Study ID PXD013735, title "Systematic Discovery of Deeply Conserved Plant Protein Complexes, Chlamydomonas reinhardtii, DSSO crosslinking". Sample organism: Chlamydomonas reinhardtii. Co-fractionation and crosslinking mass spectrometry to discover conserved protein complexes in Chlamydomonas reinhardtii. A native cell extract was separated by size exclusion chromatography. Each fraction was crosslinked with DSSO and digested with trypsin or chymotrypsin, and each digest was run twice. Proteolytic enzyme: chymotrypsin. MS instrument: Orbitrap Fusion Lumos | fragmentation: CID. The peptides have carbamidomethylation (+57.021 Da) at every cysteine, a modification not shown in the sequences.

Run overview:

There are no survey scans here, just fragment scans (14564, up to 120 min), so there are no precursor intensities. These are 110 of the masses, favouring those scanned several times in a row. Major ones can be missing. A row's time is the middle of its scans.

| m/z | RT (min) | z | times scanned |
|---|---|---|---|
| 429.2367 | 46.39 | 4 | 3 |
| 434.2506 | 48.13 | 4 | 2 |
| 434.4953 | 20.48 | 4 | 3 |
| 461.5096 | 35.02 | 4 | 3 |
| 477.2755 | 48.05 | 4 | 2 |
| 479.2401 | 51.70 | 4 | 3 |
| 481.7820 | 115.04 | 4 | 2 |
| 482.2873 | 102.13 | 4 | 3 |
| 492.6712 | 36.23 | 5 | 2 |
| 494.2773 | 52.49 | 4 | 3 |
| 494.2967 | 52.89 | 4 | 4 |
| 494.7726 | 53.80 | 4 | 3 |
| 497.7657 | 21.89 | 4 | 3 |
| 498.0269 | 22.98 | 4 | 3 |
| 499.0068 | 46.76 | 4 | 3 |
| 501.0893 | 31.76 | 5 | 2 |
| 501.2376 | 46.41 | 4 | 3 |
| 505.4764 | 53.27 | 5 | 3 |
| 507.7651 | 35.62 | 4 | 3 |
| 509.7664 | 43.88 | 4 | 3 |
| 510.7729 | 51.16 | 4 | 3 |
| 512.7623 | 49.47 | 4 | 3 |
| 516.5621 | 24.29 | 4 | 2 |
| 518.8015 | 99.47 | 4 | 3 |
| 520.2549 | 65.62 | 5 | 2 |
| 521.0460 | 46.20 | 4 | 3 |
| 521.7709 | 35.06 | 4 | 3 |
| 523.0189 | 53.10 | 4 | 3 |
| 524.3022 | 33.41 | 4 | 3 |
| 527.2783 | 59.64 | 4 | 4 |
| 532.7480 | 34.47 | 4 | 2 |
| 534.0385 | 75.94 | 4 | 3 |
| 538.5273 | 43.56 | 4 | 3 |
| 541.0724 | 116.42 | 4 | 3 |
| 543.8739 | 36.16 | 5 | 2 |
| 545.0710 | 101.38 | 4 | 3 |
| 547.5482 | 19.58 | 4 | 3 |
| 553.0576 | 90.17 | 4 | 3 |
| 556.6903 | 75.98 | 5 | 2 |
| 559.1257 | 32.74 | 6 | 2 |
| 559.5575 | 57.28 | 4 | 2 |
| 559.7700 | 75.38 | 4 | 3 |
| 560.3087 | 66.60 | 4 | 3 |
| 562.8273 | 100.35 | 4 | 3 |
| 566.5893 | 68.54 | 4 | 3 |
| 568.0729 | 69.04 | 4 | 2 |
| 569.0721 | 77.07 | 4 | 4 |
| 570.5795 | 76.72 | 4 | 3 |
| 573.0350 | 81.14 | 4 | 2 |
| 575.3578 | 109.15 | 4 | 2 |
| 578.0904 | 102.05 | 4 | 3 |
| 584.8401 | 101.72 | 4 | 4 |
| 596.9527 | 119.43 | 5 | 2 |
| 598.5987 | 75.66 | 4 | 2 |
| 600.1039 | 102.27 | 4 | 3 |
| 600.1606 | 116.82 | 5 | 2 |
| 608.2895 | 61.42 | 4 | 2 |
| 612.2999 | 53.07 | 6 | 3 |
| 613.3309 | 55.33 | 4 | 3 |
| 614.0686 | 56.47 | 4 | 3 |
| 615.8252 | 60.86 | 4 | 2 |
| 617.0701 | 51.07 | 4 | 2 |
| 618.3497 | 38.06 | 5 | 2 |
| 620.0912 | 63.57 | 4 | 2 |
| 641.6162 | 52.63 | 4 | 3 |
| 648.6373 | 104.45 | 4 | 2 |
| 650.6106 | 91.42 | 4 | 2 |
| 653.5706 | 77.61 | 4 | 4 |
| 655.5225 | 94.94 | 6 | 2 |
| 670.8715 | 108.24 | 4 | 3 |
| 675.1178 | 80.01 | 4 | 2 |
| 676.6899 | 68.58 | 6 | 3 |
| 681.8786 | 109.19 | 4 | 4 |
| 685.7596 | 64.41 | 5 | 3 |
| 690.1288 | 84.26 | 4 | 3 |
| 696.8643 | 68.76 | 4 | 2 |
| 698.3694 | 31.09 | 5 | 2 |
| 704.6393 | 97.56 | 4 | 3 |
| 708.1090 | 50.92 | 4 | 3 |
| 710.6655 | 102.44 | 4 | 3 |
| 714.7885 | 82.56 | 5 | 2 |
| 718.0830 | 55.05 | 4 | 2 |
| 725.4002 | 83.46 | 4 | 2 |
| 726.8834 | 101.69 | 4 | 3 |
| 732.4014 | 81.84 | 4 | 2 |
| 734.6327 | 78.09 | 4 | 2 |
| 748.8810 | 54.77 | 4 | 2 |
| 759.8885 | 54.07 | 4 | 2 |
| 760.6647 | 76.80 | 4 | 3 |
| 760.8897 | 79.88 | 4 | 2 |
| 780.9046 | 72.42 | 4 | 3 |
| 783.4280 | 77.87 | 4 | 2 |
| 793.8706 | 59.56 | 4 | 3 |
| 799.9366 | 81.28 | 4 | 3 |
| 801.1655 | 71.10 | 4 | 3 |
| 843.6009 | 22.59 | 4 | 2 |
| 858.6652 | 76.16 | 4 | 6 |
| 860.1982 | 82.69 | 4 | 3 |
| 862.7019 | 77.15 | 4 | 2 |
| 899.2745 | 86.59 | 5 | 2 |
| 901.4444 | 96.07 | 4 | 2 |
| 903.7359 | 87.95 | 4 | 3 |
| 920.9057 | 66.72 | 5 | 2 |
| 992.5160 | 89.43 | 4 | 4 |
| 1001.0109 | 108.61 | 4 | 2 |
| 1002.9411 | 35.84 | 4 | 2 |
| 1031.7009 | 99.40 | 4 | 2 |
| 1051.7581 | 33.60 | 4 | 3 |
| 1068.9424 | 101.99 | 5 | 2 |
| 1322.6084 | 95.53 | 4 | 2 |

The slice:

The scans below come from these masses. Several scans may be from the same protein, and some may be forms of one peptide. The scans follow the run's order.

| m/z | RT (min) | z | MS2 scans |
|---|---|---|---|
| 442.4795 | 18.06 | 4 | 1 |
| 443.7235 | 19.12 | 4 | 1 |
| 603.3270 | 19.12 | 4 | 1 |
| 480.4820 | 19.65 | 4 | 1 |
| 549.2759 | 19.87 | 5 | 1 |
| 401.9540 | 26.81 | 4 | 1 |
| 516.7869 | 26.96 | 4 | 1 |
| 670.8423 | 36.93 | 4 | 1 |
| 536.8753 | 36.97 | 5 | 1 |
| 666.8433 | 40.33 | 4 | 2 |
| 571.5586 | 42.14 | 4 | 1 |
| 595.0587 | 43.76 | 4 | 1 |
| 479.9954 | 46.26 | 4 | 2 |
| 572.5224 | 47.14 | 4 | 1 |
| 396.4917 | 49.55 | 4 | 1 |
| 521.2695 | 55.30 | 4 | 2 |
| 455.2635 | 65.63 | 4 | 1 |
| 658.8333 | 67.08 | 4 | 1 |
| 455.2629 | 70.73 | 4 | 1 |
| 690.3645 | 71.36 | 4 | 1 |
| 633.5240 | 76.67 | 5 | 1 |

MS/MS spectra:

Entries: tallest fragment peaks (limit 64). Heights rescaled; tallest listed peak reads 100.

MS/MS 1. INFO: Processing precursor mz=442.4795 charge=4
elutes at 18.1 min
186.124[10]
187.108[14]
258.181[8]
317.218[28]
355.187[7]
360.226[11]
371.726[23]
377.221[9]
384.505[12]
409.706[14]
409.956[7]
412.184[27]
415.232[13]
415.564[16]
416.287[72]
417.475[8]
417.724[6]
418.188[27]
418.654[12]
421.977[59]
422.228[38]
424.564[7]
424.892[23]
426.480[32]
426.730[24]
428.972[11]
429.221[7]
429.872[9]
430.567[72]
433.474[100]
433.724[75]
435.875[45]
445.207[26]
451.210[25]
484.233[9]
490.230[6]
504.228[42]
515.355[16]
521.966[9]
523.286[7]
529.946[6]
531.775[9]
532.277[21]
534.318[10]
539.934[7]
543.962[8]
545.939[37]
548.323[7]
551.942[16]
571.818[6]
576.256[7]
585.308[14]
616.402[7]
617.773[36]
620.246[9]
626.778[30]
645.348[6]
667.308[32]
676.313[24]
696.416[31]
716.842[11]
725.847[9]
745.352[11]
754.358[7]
Fragment assignments: 317.218 (y3 +GKL); 416.287 (y4 +V); 515.355 (y5 +V); 258.181 (y5++); 616.402 (y6 +T); 620.246 (b6); 504.228 (b9++ +HLH); 576.256 (b11++ +SG); 384.505 (b11+++); 626.778 (b12++ +T); 418.188 (b12+++); 676.313 (b13++ +V); 451.210 (b13+++); 725.847 (b14++ +V); 484.233 (b14+++); 754.358 (b15++ +G); 545.939 (b16+++ +K); 371.726 (y8-H2O++); 617.773 (b12-H2O++); 667.308 (b13-H2O++); 716.842 (b14-H2O++); 745.352 (b15-H2O++); 426.480 (parent-CH4SO++++); 426.730 (parent-CH4SO++++ 13C)
Peptide call: RM[Oxidation]SGGDHLHSGTVVGKL
Probability correct: 99%
Protein: Ribulose bisphosphate carboxylase large chain (rbcL, P00877)

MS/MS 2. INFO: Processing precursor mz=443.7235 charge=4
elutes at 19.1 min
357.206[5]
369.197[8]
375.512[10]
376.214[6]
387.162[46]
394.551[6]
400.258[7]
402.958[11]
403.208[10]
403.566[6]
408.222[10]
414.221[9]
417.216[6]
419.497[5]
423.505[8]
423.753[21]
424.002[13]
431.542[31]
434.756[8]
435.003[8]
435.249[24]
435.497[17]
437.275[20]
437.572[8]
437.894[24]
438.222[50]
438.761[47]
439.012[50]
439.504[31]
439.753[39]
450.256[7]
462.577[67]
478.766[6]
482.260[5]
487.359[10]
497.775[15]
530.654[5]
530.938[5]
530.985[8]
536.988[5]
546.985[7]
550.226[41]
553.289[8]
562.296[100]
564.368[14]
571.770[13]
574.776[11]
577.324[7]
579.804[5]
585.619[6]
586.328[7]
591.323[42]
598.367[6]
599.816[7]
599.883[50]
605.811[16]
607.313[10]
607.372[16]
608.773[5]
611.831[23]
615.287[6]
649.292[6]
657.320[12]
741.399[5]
Fragment assignments: 376.214 (y6++); 497.775 (y8++ +KD); 562.296 (y9++ +E); 611.831 (y10++ +V); 408.222 (y10+++); 462.577 (y11+++ +Y); 387.162 (b3 +RDD); 550.226 (b4 +Y); 649.292 (b5 +V); 530.938 (b13+++); 553.289 (y9-H2O++)
Peptide call: RDDYVEKDRSRGIY
Probability correct: 90%
Protein: Ribulose bisphosphate carboxylase large chain (rbcL, P00877)

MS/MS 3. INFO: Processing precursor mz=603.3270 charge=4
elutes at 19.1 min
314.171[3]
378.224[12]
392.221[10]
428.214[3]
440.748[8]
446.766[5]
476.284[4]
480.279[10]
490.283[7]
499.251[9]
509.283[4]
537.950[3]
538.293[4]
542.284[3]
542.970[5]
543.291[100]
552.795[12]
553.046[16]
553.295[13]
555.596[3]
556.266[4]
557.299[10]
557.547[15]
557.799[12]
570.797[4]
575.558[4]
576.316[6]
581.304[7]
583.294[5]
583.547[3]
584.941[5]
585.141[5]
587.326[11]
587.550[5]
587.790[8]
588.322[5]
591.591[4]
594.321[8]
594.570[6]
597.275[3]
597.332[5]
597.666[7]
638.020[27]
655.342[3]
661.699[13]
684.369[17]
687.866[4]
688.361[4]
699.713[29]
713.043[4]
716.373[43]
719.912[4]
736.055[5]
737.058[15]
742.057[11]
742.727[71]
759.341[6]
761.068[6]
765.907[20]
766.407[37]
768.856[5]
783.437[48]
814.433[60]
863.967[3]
Fragment assignments: 587.326 (y10++); 687.866 (y12++ +SN); 716.373 (y13++ +G); 765.907 (y14++ +V); 814.433 (y15++ +P); 543.291 (y15+++); 863.967 (y16++ +V); 576.316 (y16+++); 638.020 (y18+++ +GK); 661.699 (y19+++ +A); 699.713 (y20+++ +N); 742.727 (y21+++ +E); 766.407 (y22+++ +A); 314.171 (b3 +LAE); 428.214 (b4 +N); 499.251 (b5 +A); 684.369 (b7 +GK); 783.437 (b8 +V); 392.221 (b8++); 440.748 (b9++ +P); 490.283 (b10++ +V); 557.299 (y5-NH3); 688.361 (y12++ 13C)
Peptide call: LAENAGKVPVGSNPRAM[Oxidation]KNAEKL
Probability correct: 99%
Protein: Large ribosomal subunit protein bL28c (CHLRE_06g265800v5, A8HWS8)

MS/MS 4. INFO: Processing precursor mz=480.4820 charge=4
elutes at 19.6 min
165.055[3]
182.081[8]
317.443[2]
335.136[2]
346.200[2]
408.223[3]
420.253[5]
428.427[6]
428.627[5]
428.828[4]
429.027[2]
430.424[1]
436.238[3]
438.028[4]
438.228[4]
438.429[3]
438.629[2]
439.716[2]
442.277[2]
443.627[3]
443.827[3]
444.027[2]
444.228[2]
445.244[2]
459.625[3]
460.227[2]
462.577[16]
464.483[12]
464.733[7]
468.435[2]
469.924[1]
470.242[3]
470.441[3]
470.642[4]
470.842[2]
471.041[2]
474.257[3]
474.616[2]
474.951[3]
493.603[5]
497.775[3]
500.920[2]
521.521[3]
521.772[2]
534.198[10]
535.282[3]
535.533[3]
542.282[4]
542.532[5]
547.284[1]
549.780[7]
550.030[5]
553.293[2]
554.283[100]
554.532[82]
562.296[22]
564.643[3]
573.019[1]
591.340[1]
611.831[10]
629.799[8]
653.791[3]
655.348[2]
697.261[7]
Relative to scan 2, the neutral mass is about 147.03 Da heavier. The peaks in common include scan 2's y8++, y9++, y10++, y10+++ and y11+++. Shifted by that mass: scan 2's b3 to 534.198 (b4 here), b4 to 697.261 (b5 here).
Fragment assignments: 182.081 (y1 +Y); 497.775 (y8++); 562.296 (y9++ +E); 611.831 (y10++ +V); 408.223 (y10+++); 462.577 (y11+++ +Y); 500.920 (y12+++ +D); 534.198 (b4); 697.261 (b5 +Y); 553.293 (y9-H2O++); 653.791 (b10-H2O++); 464.483 (parent-CH4SO++++); 464.733 (parent-CH4SO++++ 13C)
Peptide call: M[Oxidation]RDDYVEKDRSRGIY
Probability correct: 90%
Protein: Ribulose bisphosphate carboxylase large chain (rbcL, P00877)

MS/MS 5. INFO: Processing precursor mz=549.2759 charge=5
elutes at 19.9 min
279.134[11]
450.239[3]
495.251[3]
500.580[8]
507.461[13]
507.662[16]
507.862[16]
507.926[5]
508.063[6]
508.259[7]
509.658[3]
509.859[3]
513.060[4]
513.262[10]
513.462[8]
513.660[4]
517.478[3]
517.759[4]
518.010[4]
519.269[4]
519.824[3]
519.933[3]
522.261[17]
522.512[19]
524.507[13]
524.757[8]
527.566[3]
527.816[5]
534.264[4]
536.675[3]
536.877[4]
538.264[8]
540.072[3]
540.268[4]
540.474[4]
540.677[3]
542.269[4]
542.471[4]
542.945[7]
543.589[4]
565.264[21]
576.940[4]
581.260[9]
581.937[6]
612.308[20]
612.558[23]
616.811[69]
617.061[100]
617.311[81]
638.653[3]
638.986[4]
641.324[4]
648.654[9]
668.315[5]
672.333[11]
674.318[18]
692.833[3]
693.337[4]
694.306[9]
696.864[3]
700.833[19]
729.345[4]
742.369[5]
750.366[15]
Fragment assignments: none
Peptide call: no peptide assigned

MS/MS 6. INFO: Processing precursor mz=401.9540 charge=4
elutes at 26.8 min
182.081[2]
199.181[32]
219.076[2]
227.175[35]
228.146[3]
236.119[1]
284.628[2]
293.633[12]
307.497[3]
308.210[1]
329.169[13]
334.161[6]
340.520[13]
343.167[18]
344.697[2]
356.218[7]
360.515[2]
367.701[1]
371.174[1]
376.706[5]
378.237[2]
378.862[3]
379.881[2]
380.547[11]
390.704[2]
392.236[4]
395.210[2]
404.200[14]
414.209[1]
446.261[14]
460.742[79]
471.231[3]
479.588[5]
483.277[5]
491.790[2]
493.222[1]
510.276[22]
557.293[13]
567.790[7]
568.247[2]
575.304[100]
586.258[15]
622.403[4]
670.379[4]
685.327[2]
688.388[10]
Fragment assignments: 493.222 (y3 +CKW); 404.200 (y6++ +RSA); 460.742 (y7++ +I); 307.497 (y7+++); 510.276 (y8++ +V); 340.520 (y8+++); 567.790 (y9++ +D); 378.862 (y9+++); 228.146 (b2 +AR); 414.209 (b4 +EG); 471.231 (b5 +G); 236.119 (b5++); 586.258 (b6 +D); 293.633 (b6++); 685.327 (b7 +V); 343.167 (b7++); 568.247 (b6-H2O); 284.628 (b6-H2O++); 334.161 (b7-H2O++); 390.704 (b8-H2O++)
Peptide call: AREGGDVIRSACKW
Probability correct: 99%
Protein: Ribulose bisphosphate carboxylase large chain (rbcL, P00877)

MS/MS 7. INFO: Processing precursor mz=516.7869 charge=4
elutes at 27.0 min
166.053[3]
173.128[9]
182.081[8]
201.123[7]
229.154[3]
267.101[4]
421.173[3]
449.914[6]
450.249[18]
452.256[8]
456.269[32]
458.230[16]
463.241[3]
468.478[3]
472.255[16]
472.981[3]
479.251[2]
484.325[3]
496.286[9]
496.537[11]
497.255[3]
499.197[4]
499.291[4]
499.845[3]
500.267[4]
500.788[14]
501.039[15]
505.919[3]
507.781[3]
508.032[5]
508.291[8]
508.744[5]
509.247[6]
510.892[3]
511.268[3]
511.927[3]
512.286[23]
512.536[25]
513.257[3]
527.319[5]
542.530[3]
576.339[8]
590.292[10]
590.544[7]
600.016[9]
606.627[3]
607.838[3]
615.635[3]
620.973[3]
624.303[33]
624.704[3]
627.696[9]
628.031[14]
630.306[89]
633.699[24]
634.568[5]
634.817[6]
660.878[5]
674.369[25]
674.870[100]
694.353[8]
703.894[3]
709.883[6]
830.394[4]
Fragment assignments: none
Peptide call: none found

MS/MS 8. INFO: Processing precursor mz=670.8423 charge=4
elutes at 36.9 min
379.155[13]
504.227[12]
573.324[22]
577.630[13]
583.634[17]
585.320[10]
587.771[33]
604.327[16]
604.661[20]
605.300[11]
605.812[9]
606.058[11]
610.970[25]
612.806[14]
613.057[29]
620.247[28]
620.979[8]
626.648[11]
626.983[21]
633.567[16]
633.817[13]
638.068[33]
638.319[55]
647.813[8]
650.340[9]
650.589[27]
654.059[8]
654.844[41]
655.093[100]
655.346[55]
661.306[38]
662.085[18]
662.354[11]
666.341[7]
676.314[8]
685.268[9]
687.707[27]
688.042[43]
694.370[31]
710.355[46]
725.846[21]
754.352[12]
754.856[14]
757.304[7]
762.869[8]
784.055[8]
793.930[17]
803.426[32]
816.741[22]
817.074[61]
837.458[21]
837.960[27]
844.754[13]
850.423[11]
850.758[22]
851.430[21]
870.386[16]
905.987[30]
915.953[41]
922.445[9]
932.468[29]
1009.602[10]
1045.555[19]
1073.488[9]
Relative to scan 1, the neutral mass is about 913.45 Da heavier. Recurring here: scan 1's b6, b9++, b13++, b14++ and b15++. Shifted by that mass, divided by the ion's charge: that scan's b16+++ to 850.423 (b24+++ here).
Fragment assignments: 803.426 (y7); 932.468 (y8 +E); 1045.555 (y9 +L); 837.458 (y16++); 905.987 (y17++ +H); 604.327 (y17+++); 687.707 (y19+++ +HL); 620.247 (b6); 757.304 (b7 +H); 379.155 (b7++); 870.386 (b8 +L); 504.227 (b9++ +H); 676.314 (b13++); 725.846 (b14++ +V); 754.352 (b15++ +G); 583.634 (b17+++ +KL); 626.648 (b18+++ +E); 816.741 (b23+++); 850.423 (b24+++ +T); 654.844 (parent-CH4SO++++); 666.341 (parent-H2O++++); 604.661 (y17+++ 13C); 626.983 (b18+++ 13C); 655.093 (parent-CH4SO++++ 13C); 655.346 (parent-CH4SO++++ 13C2); 688.042 (y19+++ 13C); 754.856 (b15++ 13C); 817.074 (b23+++ 13C); 837.960 (y16++ 13C); 850.758 (b24+++ 13C)
Peptide call: RM[Oxidation]SGGDHLHSGTVVGKLEGEREVTL
Probability correct: 99%
Protein: Ribulose bisphosphate carboxylase large chain (rbcL, P00877)

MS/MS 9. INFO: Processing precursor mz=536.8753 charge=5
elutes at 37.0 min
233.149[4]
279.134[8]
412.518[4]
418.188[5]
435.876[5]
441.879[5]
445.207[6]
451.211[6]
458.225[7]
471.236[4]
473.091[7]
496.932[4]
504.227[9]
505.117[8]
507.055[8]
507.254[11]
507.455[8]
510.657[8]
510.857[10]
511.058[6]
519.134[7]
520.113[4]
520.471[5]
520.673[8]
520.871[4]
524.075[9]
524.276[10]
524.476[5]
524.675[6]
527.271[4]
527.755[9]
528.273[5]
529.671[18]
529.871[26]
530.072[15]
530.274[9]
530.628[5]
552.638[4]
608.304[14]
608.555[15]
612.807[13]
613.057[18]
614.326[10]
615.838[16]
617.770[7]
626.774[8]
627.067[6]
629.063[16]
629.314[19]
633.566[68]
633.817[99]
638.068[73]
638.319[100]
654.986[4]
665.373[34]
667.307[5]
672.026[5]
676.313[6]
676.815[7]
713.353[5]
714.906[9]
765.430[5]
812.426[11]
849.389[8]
Relative to scan 1, the neutral mass is about 913.45 Da heavier. Recurring here: that scan's b9++, b12++, b12+++, b13++ and b13+++. Shifted by that mass, divided by the ion's charge: scan 1's y5++ to 714.906 (y13++ here).
Fragment assignments: 233.149 (y2 +TL); 615.838 (y11++); 665.373 (y12++ +V); 714.906 (y13++ +V); 765.430 (y14++ +T); 504.227 (b9++); 626.774 (b12++ +SGT); 418.188 (b12+++); 676.313 (b13++ +V); 451.211 (b13+++); 458.225 (y8-NH3++); 617.770 (b12-H2O++); 667.307 (b13-H2O++); 524.075 (parent-CH4SO^5); 524.276 (parent-CH4SO^5 13C); 524.476 (parent-CH4SO^5 13C2); 524.675 (parent-CH4SO^5 13C3); 676.815 (b13++ 13C)
Peptide call: RM[Oxidation]SGGDHLHSGTVVGKLEGEREVTL
Probability correct: 90%
Protein: Ribulose bisphosphate carboxylase large chain (rbcL, P00877)

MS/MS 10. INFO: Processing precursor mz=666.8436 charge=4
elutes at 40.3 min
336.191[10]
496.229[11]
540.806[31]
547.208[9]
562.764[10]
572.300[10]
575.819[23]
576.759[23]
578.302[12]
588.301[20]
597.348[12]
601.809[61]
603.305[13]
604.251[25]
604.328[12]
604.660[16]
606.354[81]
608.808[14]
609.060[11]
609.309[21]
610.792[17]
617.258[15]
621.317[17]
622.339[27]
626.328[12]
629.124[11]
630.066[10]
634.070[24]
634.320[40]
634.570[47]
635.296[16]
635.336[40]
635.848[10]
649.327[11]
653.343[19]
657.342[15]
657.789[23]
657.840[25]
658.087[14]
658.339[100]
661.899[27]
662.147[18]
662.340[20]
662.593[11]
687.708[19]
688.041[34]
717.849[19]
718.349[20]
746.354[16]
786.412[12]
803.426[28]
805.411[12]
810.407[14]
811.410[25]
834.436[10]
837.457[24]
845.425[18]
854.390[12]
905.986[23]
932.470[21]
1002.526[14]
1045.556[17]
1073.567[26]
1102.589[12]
Relative to scan 8, the neutral mass is about 15.99 Da lighter. Shared peaks include scan 8's y7, y8, y9, y16++, y17++, y17+++ and y19+++. Moved by the same mass, divided by the ion's charge: scan 8's b6 to 604.251, b8 to 854.390, b9++ to 496.229, b14++ to 717.849, b15++ to 746.354.
Fragment assignments: 803.426 (y7); 932.470 (y8 +E); 1045.556 (y9 +L); 837.457 (y16++); 905.986 (y17++ +H); 604.328 (y17+++); 687.708 (y19+++ +HL); 604.251 (b6); 854.390 (b8 +HL); 496.229 (b9++ +H); 717.849 (b14++); 746.354 (b15++ +G); 810.407 (b16++ +K); 578.302 (b17+++ +L); 621.317 (b18+++ +E); 811.410 (b23+++); 662.340 (parent-H2O++++); 662.593 (parent-NH3++++); 604.660 (y17+++ 13C); 688.041 (y19+++ 13C); 718.349 (b14++ 13C)
Peptide call: RMSGGDHLHSGTVVGKLEGEREVTL
Probability correct: 90%
Protein: Ribulose bisphosphate carboxylase large chain (rbcL, P00877)

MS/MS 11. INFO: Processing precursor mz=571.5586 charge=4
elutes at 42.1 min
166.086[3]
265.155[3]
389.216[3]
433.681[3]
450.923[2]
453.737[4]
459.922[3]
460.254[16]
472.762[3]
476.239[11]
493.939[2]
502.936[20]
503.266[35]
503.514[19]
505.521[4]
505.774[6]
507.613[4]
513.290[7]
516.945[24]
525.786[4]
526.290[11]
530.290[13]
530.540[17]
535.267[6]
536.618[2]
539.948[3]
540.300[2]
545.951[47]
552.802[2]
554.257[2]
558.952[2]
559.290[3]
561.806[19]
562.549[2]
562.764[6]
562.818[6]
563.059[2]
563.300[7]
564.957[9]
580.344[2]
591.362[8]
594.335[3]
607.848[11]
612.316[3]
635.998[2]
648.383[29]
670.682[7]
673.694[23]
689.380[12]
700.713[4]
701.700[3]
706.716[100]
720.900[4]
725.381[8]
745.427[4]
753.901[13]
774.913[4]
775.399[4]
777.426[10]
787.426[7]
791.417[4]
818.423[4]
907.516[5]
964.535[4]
Fragment assignments: 166.086 (y1 +F); 265.155 (y2 +V); 591.362 (y5 +GRI); 648.383 (y6 +G); 777.426 (y7 +E); 389.216 (y7++); 453.737 (y8++ +E); 535.267 (y9++ +Y); 607.848 (b11++); 689.380 (b12++ +Y); 459.922 (b12+++); 753.901 (b13++ +E); 502.936 (b13+++); 818.423 (b14++ +E); 545.951 (b14+++); 564.957 (b15+++ +G); 635.998 (b17+++ +GR); 673.694 (b18+++ +I); 706.716 (b19+++ +V); 503.266 (b13+++ 13C)
Peptide call: ASSKKQPKYPVYEEGGRIVF
Probability correct: 90%
Protein: Large ribosomal subunit protein bL28c (CHLRE_06g265800v5, A8HWS8)

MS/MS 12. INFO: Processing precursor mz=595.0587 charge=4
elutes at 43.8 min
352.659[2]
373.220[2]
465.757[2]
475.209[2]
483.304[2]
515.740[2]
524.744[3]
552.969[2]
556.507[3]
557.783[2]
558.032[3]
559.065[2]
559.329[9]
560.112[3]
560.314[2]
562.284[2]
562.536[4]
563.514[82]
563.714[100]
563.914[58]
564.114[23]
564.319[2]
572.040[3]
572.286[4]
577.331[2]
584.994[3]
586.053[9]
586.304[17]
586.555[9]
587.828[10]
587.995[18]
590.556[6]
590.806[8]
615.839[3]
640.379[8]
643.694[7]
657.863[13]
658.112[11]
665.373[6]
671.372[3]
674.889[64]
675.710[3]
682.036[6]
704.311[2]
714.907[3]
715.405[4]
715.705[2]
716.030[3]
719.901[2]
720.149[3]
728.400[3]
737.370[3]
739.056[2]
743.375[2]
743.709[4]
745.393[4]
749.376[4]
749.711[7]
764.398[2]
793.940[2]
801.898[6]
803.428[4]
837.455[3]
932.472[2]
Compared with scan 10, the neutral mass is about 287.14 Da lighter. The peaks in common include that scan's y7, y8 and y16++. Shifted by that mass, divided by the ion's charge: that scan's b9++ to 352.659 (b7++ here).
Fragment assignments: 803.428 (y7); 932.472 (y8 +E); 615.839 (y11++ +GKL); 665.373 (y12++ +V); 714.907 (y13++ +V); 793.940 (y15++ +GT); 837.455 (y16++ +S); 704.311 (b7); 352.659 (b7++); 475.209 (b10++ +SGT); 524.744 (b11++ +V); 749.376 (b22+++); 728.400 (y6-H2O); 515.740 (b11-H2O++); 590.556 (parent-H2O++++); 590.806 (parent-NH3++++); 715.405 (y13++ 13C); 749.711 (b22+++ 13C)
Peptide call: SGGDHLHSGTVVGKLEGEREVTL
Probability correct: 90%
Protein: Ribulose bisphosphate carboxylase large chain (rbcL, P00877)

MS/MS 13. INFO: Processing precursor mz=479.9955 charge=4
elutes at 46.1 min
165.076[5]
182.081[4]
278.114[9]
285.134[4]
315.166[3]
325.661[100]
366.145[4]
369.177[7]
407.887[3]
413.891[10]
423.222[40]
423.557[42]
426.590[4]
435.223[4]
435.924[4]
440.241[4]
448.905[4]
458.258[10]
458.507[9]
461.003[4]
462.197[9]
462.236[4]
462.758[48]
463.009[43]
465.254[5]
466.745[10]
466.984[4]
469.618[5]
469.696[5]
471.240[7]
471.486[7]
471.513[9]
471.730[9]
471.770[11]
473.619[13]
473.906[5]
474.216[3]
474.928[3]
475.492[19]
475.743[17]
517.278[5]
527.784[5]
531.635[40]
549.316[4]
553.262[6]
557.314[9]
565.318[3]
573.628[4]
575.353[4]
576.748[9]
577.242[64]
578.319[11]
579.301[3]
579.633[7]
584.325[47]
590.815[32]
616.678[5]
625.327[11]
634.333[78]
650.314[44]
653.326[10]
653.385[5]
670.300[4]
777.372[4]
Fragment assignments: 182.081 (y1 +Y); 553.262 (y4 +NEK); 650.314 (y5 +P); 325.661 (y5++); 369.177 (y6++ +S); 517.278 (b9++); 590.815 (b10++ +F); 634.333 (b11++ +S); 423.222 (b11+++); 579.301 (b15+++); 625.327 (b11-H2O++); 475.492 (parent-H2O++++); 475.743 (parent-NH3++++); 423.557 (b11+++ 13C); 579.633 (b15+++ 13C)
Peptide call: GHQNVRLIDFSPNEKY
Probability correct: 90%
Protein: Eukaryotic translation initiation factor 3 subunit B (CHLRE_03g190100v5, A8IRV6)

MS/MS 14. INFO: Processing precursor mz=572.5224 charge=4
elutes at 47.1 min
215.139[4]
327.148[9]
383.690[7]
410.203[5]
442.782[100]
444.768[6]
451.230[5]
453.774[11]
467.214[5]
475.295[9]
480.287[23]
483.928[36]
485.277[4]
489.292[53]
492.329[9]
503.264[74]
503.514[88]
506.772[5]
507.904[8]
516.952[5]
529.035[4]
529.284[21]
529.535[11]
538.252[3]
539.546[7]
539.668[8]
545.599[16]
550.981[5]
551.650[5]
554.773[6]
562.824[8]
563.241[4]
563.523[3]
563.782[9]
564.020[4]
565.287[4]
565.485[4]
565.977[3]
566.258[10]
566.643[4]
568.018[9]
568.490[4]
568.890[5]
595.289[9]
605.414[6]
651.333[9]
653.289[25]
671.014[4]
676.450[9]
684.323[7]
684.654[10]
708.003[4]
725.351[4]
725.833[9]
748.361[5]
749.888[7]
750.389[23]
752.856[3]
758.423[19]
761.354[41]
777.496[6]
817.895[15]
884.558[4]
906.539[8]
Fragment assignments: 451.230 (y3 +ERF); 566.258 (y4 +D); 653.289 (y5 +S); 327.148 (y5++); 383.690 (y6++ +L); 725.833 (b13++); 761.354 (b14++ +A); 507.904 (b14+++); 817.895 (b15++ +L); 545.599 (b15+++); 708.003 (b19+++); 748.361 (y6-H2O); 410.203 (y7-H2O++); 568.018 (parent-H2O++++)
Peptide call: AFVEM[Oxidation]ARKEDADAALSDERF
Probability correct: 90%
Protein: Eukaryotic translation initiation factor 3 subunit B (CHLRE_03g190100v5, A8IRV6)

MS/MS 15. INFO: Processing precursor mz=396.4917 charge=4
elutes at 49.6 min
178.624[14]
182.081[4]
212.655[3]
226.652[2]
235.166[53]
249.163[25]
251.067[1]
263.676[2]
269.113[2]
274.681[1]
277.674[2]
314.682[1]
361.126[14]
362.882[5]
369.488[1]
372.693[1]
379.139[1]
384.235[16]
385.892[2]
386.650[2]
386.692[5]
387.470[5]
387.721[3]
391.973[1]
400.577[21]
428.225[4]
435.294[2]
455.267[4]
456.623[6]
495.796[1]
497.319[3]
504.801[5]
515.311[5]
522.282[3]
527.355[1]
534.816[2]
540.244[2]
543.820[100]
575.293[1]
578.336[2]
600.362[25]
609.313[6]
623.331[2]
Fragment assignments: 527.355 (y5); 435.294 (y8++ +TIK); 515.311 (y9++ +C); 543.820 (y10++ +G); 362.882 (y10+++); 600.362 (y11++ +L); 400.577 (y11+++); 384.235 (b4); 497.319 (b5 +L); 249.163 (b5++); 277.674 (b6++ +G); 534.816 (y10-H2O++)
Peptide call: GRGLLGCTIKPKLGL
Probability correct: 90%
Protein: Ribulose bisphosphate carboxylase large chain (rbcL, P00877)

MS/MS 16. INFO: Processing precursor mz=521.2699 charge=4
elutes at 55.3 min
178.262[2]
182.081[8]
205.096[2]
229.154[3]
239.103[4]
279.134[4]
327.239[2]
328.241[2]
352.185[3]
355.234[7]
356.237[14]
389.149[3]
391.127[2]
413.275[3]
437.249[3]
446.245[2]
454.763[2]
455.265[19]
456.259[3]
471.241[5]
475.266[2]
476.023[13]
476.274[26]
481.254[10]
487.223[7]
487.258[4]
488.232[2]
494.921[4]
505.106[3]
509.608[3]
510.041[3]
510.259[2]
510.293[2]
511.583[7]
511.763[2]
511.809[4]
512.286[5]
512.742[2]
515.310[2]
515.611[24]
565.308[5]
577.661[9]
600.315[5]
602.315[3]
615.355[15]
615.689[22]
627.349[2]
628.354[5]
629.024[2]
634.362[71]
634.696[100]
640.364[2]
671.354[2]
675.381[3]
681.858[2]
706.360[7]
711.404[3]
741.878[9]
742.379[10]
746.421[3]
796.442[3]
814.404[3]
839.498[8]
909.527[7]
Fragment assignments: 182.081 (y1 +Y); 279.134 (y2 +P); 600.315 (y5 +LAH); 671.354 (y6 +A); 565.308 (y15+++); 389.149 (b3 +CLD); 706.360 (b12++); 471.241 (b12+++); 741.878 (b13++ +A); 494.921 (b13+++); 511.763 (b8-NH3++); 742.379 (b13++ 13C)
Peptide call: CLDPQRRITAAEALAHPY
Probability correct: 90%
Protein: [RNA-polymerase]-subunit kinase (CHLRE_09g388000v5, A8IZJ9)

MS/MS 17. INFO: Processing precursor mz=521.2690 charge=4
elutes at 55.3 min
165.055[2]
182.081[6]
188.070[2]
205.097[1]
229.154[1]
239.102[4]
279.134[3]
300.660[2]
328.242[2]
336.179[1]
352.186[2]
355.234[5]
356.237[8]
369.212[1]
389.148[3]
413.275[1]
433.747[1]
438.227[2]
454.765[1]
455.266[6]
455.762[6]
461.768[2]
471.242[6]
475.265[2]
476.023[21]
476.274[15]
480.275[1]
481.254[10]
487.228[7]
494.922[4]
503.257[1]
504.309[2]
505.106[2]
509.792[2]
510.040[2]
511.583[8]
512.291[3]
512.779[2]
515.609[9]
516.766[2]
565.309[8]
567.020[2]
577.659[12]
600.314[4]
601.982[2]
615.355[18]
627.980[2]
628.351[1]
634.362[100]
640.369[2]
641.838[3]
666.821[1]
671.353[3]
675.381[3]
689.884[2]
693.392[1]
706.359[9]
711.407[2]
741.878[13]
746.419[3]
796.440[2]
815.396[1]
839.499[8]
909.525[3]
The same precursor as scan 16 and at about the same time. Shared peaks include that scan's b12+++, b13++, b13+++, y1, y2, y5, y6 and y15+++.
Fragment assignments: 182.081 (y1 +Y); 279.134 (y2 +P); 487.228 (y4 +AH); 600.314 (y5 +L); 300.660 (y5++); 671.353 (y6 +A); 336.179 (y6++); 565.309 (y15+++); 389.148 (b3 +CLD); 641.838 (b11++); 706.359 (b12++ +E); 471.242 (b12+++); 741.878 (b13++ +A); 494.922 (b13+++); 601.982 (b16+++ +LAH); 516.766 (parent-H2O++++)
Peptide call: CLDPQRRITAAEALAHPY
Probability correct: 90%
Protein: [RNA-polymerase]-subunit kinase (CHLRE_09g388000v5, A8IZJ9)

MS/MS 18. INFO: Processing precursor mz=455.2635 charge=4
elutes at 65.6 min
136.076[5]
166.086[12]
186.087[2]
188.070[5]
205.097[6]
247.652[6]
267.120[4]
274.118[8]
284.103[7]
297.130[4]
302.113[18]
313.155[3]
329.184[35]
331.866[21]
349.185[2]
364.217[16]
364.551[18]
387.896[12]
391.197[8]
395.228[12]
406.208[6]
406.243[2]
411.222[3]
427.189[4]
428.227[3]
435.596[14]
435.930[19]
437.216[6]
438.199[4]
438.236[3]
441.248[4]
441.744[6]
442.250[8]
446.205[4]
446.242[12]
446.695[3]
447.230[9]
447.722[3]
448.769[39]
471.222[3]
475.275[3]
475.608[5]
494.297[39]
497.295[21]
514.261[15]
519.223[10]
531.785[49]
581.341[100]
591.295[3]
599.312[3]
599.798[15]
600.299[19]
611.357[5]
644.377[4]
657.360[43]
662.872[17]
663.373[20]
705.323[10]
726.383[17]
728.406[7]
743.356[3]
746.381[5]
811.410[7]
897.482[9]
Fragment assignments: 166.086 (y1 +F); 395.228 (y3 +KT); 494.297 (y4 +V); 247.652 (y4++); 657.360 (y5 +Y); 329.184 (y5++); 435.596 (y11+++); 514.261 (b4); 448.769 (b7++ +LRI); 497.295 (b8++ +P); 331.866 (b8+++); 364.217 (b9+++ +P); 581.341 (b10++ +A); 387.896 (b10+++); 662.872 (b11++ +Y); 442.250 (b11+++); 475.275 (b12+++ +V); 644.377 (y11-NH3++); 136.076 (immonium Y); 364.551 (b9+++ 13C); 435.930 (y11+++ 13C); 475.608 (b12+++ 13C); 663.373 (b11++ 13C)
Peptide call: RLEDLRIPPAYVKTF
Probability correct: 99%
Protein: Ribulose bisphosphate carboxylase large chain (rbcL, P00877)

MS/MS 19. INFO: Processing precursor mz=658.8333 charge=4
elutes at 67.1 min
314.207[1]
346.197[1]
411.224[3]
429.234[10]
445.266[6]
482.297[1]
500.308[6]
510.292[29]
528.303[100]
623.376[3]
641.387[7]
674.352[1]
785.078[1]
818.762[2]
Fragment assignments: none
Peptide call: none found

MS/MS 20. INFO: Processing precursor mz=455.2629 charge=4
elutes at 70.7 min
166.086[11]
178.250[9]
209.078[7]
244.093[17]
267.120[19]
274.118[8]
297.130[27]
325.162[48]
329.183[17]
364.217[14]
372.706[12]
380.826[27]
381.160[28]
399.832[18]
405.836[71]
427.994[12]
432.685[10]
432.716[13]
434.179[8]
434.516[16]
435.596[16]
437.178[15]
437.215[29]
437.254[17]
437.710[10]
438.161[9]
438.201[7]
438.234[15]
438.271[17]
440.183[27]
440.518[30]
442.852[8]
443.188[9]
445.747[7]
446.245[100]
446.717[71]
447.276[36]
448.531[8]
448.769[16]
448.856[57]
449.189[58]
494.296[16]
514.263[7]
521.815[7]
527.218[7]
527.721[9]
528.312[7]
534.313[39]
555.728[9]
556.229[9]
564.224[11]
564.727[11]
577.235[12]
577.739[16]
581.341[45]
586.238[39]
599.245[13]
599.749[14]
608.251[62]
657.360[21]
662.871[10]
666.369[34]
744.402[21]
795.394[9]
The same precursor as scan 18, but 5 min later. The peaks in common include scan 18's b9+++, b10++, b11++, y1, y4, y5, y5++ and y11+++.
Fragment assignments: 166.086 (y1 +F); 494.296 (y4 +VKT); 657.360 (y5 +Y); 329.183 (y5++); 435.596 (y11+++); 514.263 (b4); 448.769 (b7++ +LRI); 364.217 (b9+++ +PP); 581.341 (b10++ +A); 662.871 (b11++ +Y)
Peptide call: RLEDLRIPPAYVKTF
Probability correct: 90%
Protein: Ribulose bisphosphate carboxylase large chain (rbcL, P00877)

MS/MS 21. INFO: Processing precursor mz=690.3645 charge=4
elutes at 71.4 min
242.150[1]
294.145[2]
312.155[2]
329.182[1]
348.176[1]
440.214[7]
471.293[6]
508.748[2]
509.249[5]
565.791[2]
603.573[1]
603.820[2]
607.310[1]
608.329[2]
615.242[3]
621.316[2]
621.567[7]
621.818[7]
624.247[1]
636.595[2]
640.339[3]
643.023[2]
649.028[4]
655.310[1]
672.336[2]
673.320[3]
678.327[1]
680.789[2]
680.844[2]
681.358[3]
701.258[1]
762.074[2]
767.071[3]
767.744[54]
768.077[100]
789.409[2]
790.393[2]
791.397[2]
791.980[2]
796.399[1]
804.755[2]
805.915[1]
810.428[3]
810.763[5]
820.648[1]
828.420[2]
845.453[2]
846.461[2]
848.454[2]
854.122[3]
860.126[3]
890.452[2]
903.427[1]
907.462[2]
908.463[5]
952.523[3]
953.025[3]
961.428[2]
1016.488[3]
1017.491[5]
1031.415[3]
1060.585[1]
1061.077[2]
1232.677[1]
Fragment assignments: 1061.077 (y18++); 509.249 (y4-NH3); 1232.677 (y10-H2O)
Peptide call: GSHAERARRDSTLALTAWRPHVRD
Probability correct: 35%
Runners-up: something unlisted (65%)

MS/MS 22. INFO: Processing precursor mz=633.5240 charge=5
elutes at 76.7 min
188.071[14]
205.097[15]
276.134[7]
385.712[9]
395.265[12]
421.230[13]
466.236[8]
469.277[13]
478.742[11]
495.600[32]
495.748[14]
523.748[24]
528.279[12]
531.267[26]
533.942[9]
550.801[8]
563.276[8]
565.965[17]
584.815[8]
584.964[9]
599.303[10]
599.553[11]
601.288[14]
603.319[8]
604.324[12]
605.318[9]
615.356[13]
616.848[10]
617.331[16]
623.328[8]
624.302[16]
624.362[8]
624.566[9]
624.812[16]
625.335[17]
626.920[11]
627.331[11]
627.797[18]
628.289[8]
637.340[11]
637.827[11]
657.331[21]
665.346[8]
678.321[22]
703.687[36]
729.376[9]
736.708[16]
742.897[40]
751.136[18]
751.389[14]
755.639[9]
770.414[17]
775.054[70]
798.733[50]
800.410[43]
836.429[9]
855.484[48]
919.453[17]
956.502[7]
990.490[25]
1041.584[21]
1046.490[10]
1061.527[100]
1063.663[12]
Fragment assignments: 563.276 (y9++); 627.797 (y10++ +E); 678.321 (y11++ +T); 584.964 (y14+++ +QRI); 665.346 (y16+++ +QL); 703.687 (y17+++ +D); 736.708 (y18+++ +V); 775.054 (y19+++ +D); 798.733 (y20+++ +A); 836.429 (y21+++ +L); 657.331 (b7); 770.414 (b8 +L); 385.712 (b8++); 421.230 (b9++ +A); 478.742 (b10++ +D); 528.279 (b11++ +V); 565.965 (b16+++); 637.340 (b18+++ +IT)
Peptide call: SGNNKGVLADVDQLQRITEASRTCVREF
Probability correct: 90%
Protein: magnesium chelatase (CHLRE_07g325500v5, A8I7P5)

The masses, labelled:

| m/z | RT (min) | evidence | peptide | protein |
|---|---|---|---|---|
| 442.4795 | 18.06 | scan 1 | RM[Oxidation]SGGDHLHSGTVVGKL | rbcL |
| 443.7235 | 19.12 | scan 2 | RDDYVEKDRSRGIY | rbcL |
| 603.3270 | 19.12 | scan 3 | LAENAGKVPVGSNPRAM[Oxidation]KNAEKL | Large ribosomal subunit protein bL28c (A8HWS8) |
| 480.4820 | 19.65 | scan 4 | M[Oxidation]RDDYVEKDRSRGIY | rbcL |
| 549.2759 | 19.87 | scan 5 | no label | - |
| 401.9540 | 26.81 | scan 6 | AREGGDVIRSACKW | rbcL |
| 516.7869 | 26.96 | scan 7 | no label | - |
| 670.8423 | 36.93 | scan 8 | RM[Oxidation]SGGDHLHSGTVVGKLEGEREVTL | rbcL |
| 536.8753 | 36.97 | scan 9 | RM[Oxidation]SGGDHLHSGTVVGKLEGEREVTL | rbcL |
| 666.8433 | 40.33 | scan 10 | RMSGGDHLHSGTVVGKLEGEREVTL | rbcL |
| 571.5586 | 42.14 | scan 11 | ASSKKQPKYPVYEEGGRIVF | Large ribosomal subunit protein bL28c (A8HWS8) |
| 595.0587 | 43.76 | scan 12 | SGGDHLHSGTVVGKLEGEREVTL | rbcL |
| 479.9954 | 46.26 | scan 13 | GHQNVRLIDFSPNEKY | Eukaryotic translation initiation factor 3 subunit B (A8IRV6) |
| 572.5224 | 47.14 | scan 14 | AFVEM[Oxidation]ARKEDADAALSDERF | Eukaryotic translation initiation factor 3 subunit B (A8IRV6) |
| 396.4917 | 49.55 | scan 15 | GRGLLGCTIKPKLGL | rbcL |
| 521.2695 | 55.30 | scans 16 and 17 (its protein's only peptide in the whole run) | CLDPQRRITAAEALAHPY | [RNA-polymerase]-subunit kinase (A8IZJ9) (rests on one peptide) |
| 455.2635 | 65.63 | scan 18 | RLEDLRIPPAYVKTF | rbcL |
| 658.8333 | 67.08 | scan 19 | no label | - |
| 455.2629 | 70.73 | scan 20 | RLEDLRIPPAYVKTF | rbcL |
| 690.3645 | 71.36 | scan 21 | GSHAERARRDSTLALTAWRPHVRD (only a guess) | - |
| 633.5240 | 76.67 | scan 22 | SGNNKGVLADVDQLQRITEASRTCVREF | magnesium chelatase (A8I7P5) |

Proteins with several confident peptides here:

- Scans 1, 2, 4, 6, 8, 9, 10, 12, 15, 18 and 20: 8 peptides of Ribulose bisphosphate carboxylase large chain (rbcL, P00877). These scans cover residues 134-148, 166-180, 319-343, 349-363 and 438-451 of its 475 residues.
- Scans 3 and 11: 2 peptides of Large ribosomal subunit protein bL28c (CHLRE_06g265800v5, A8HWS8). These scans cover residues 123-165 of its 195 residues.
- Scans 13 and 14: 2 peptides of Eukaryotic translation initiation factor 3 subunit B (CHLRE_03g190100v5, A8IRV6). These scans cover residues 116-135 and 258-273 of its 718 residues.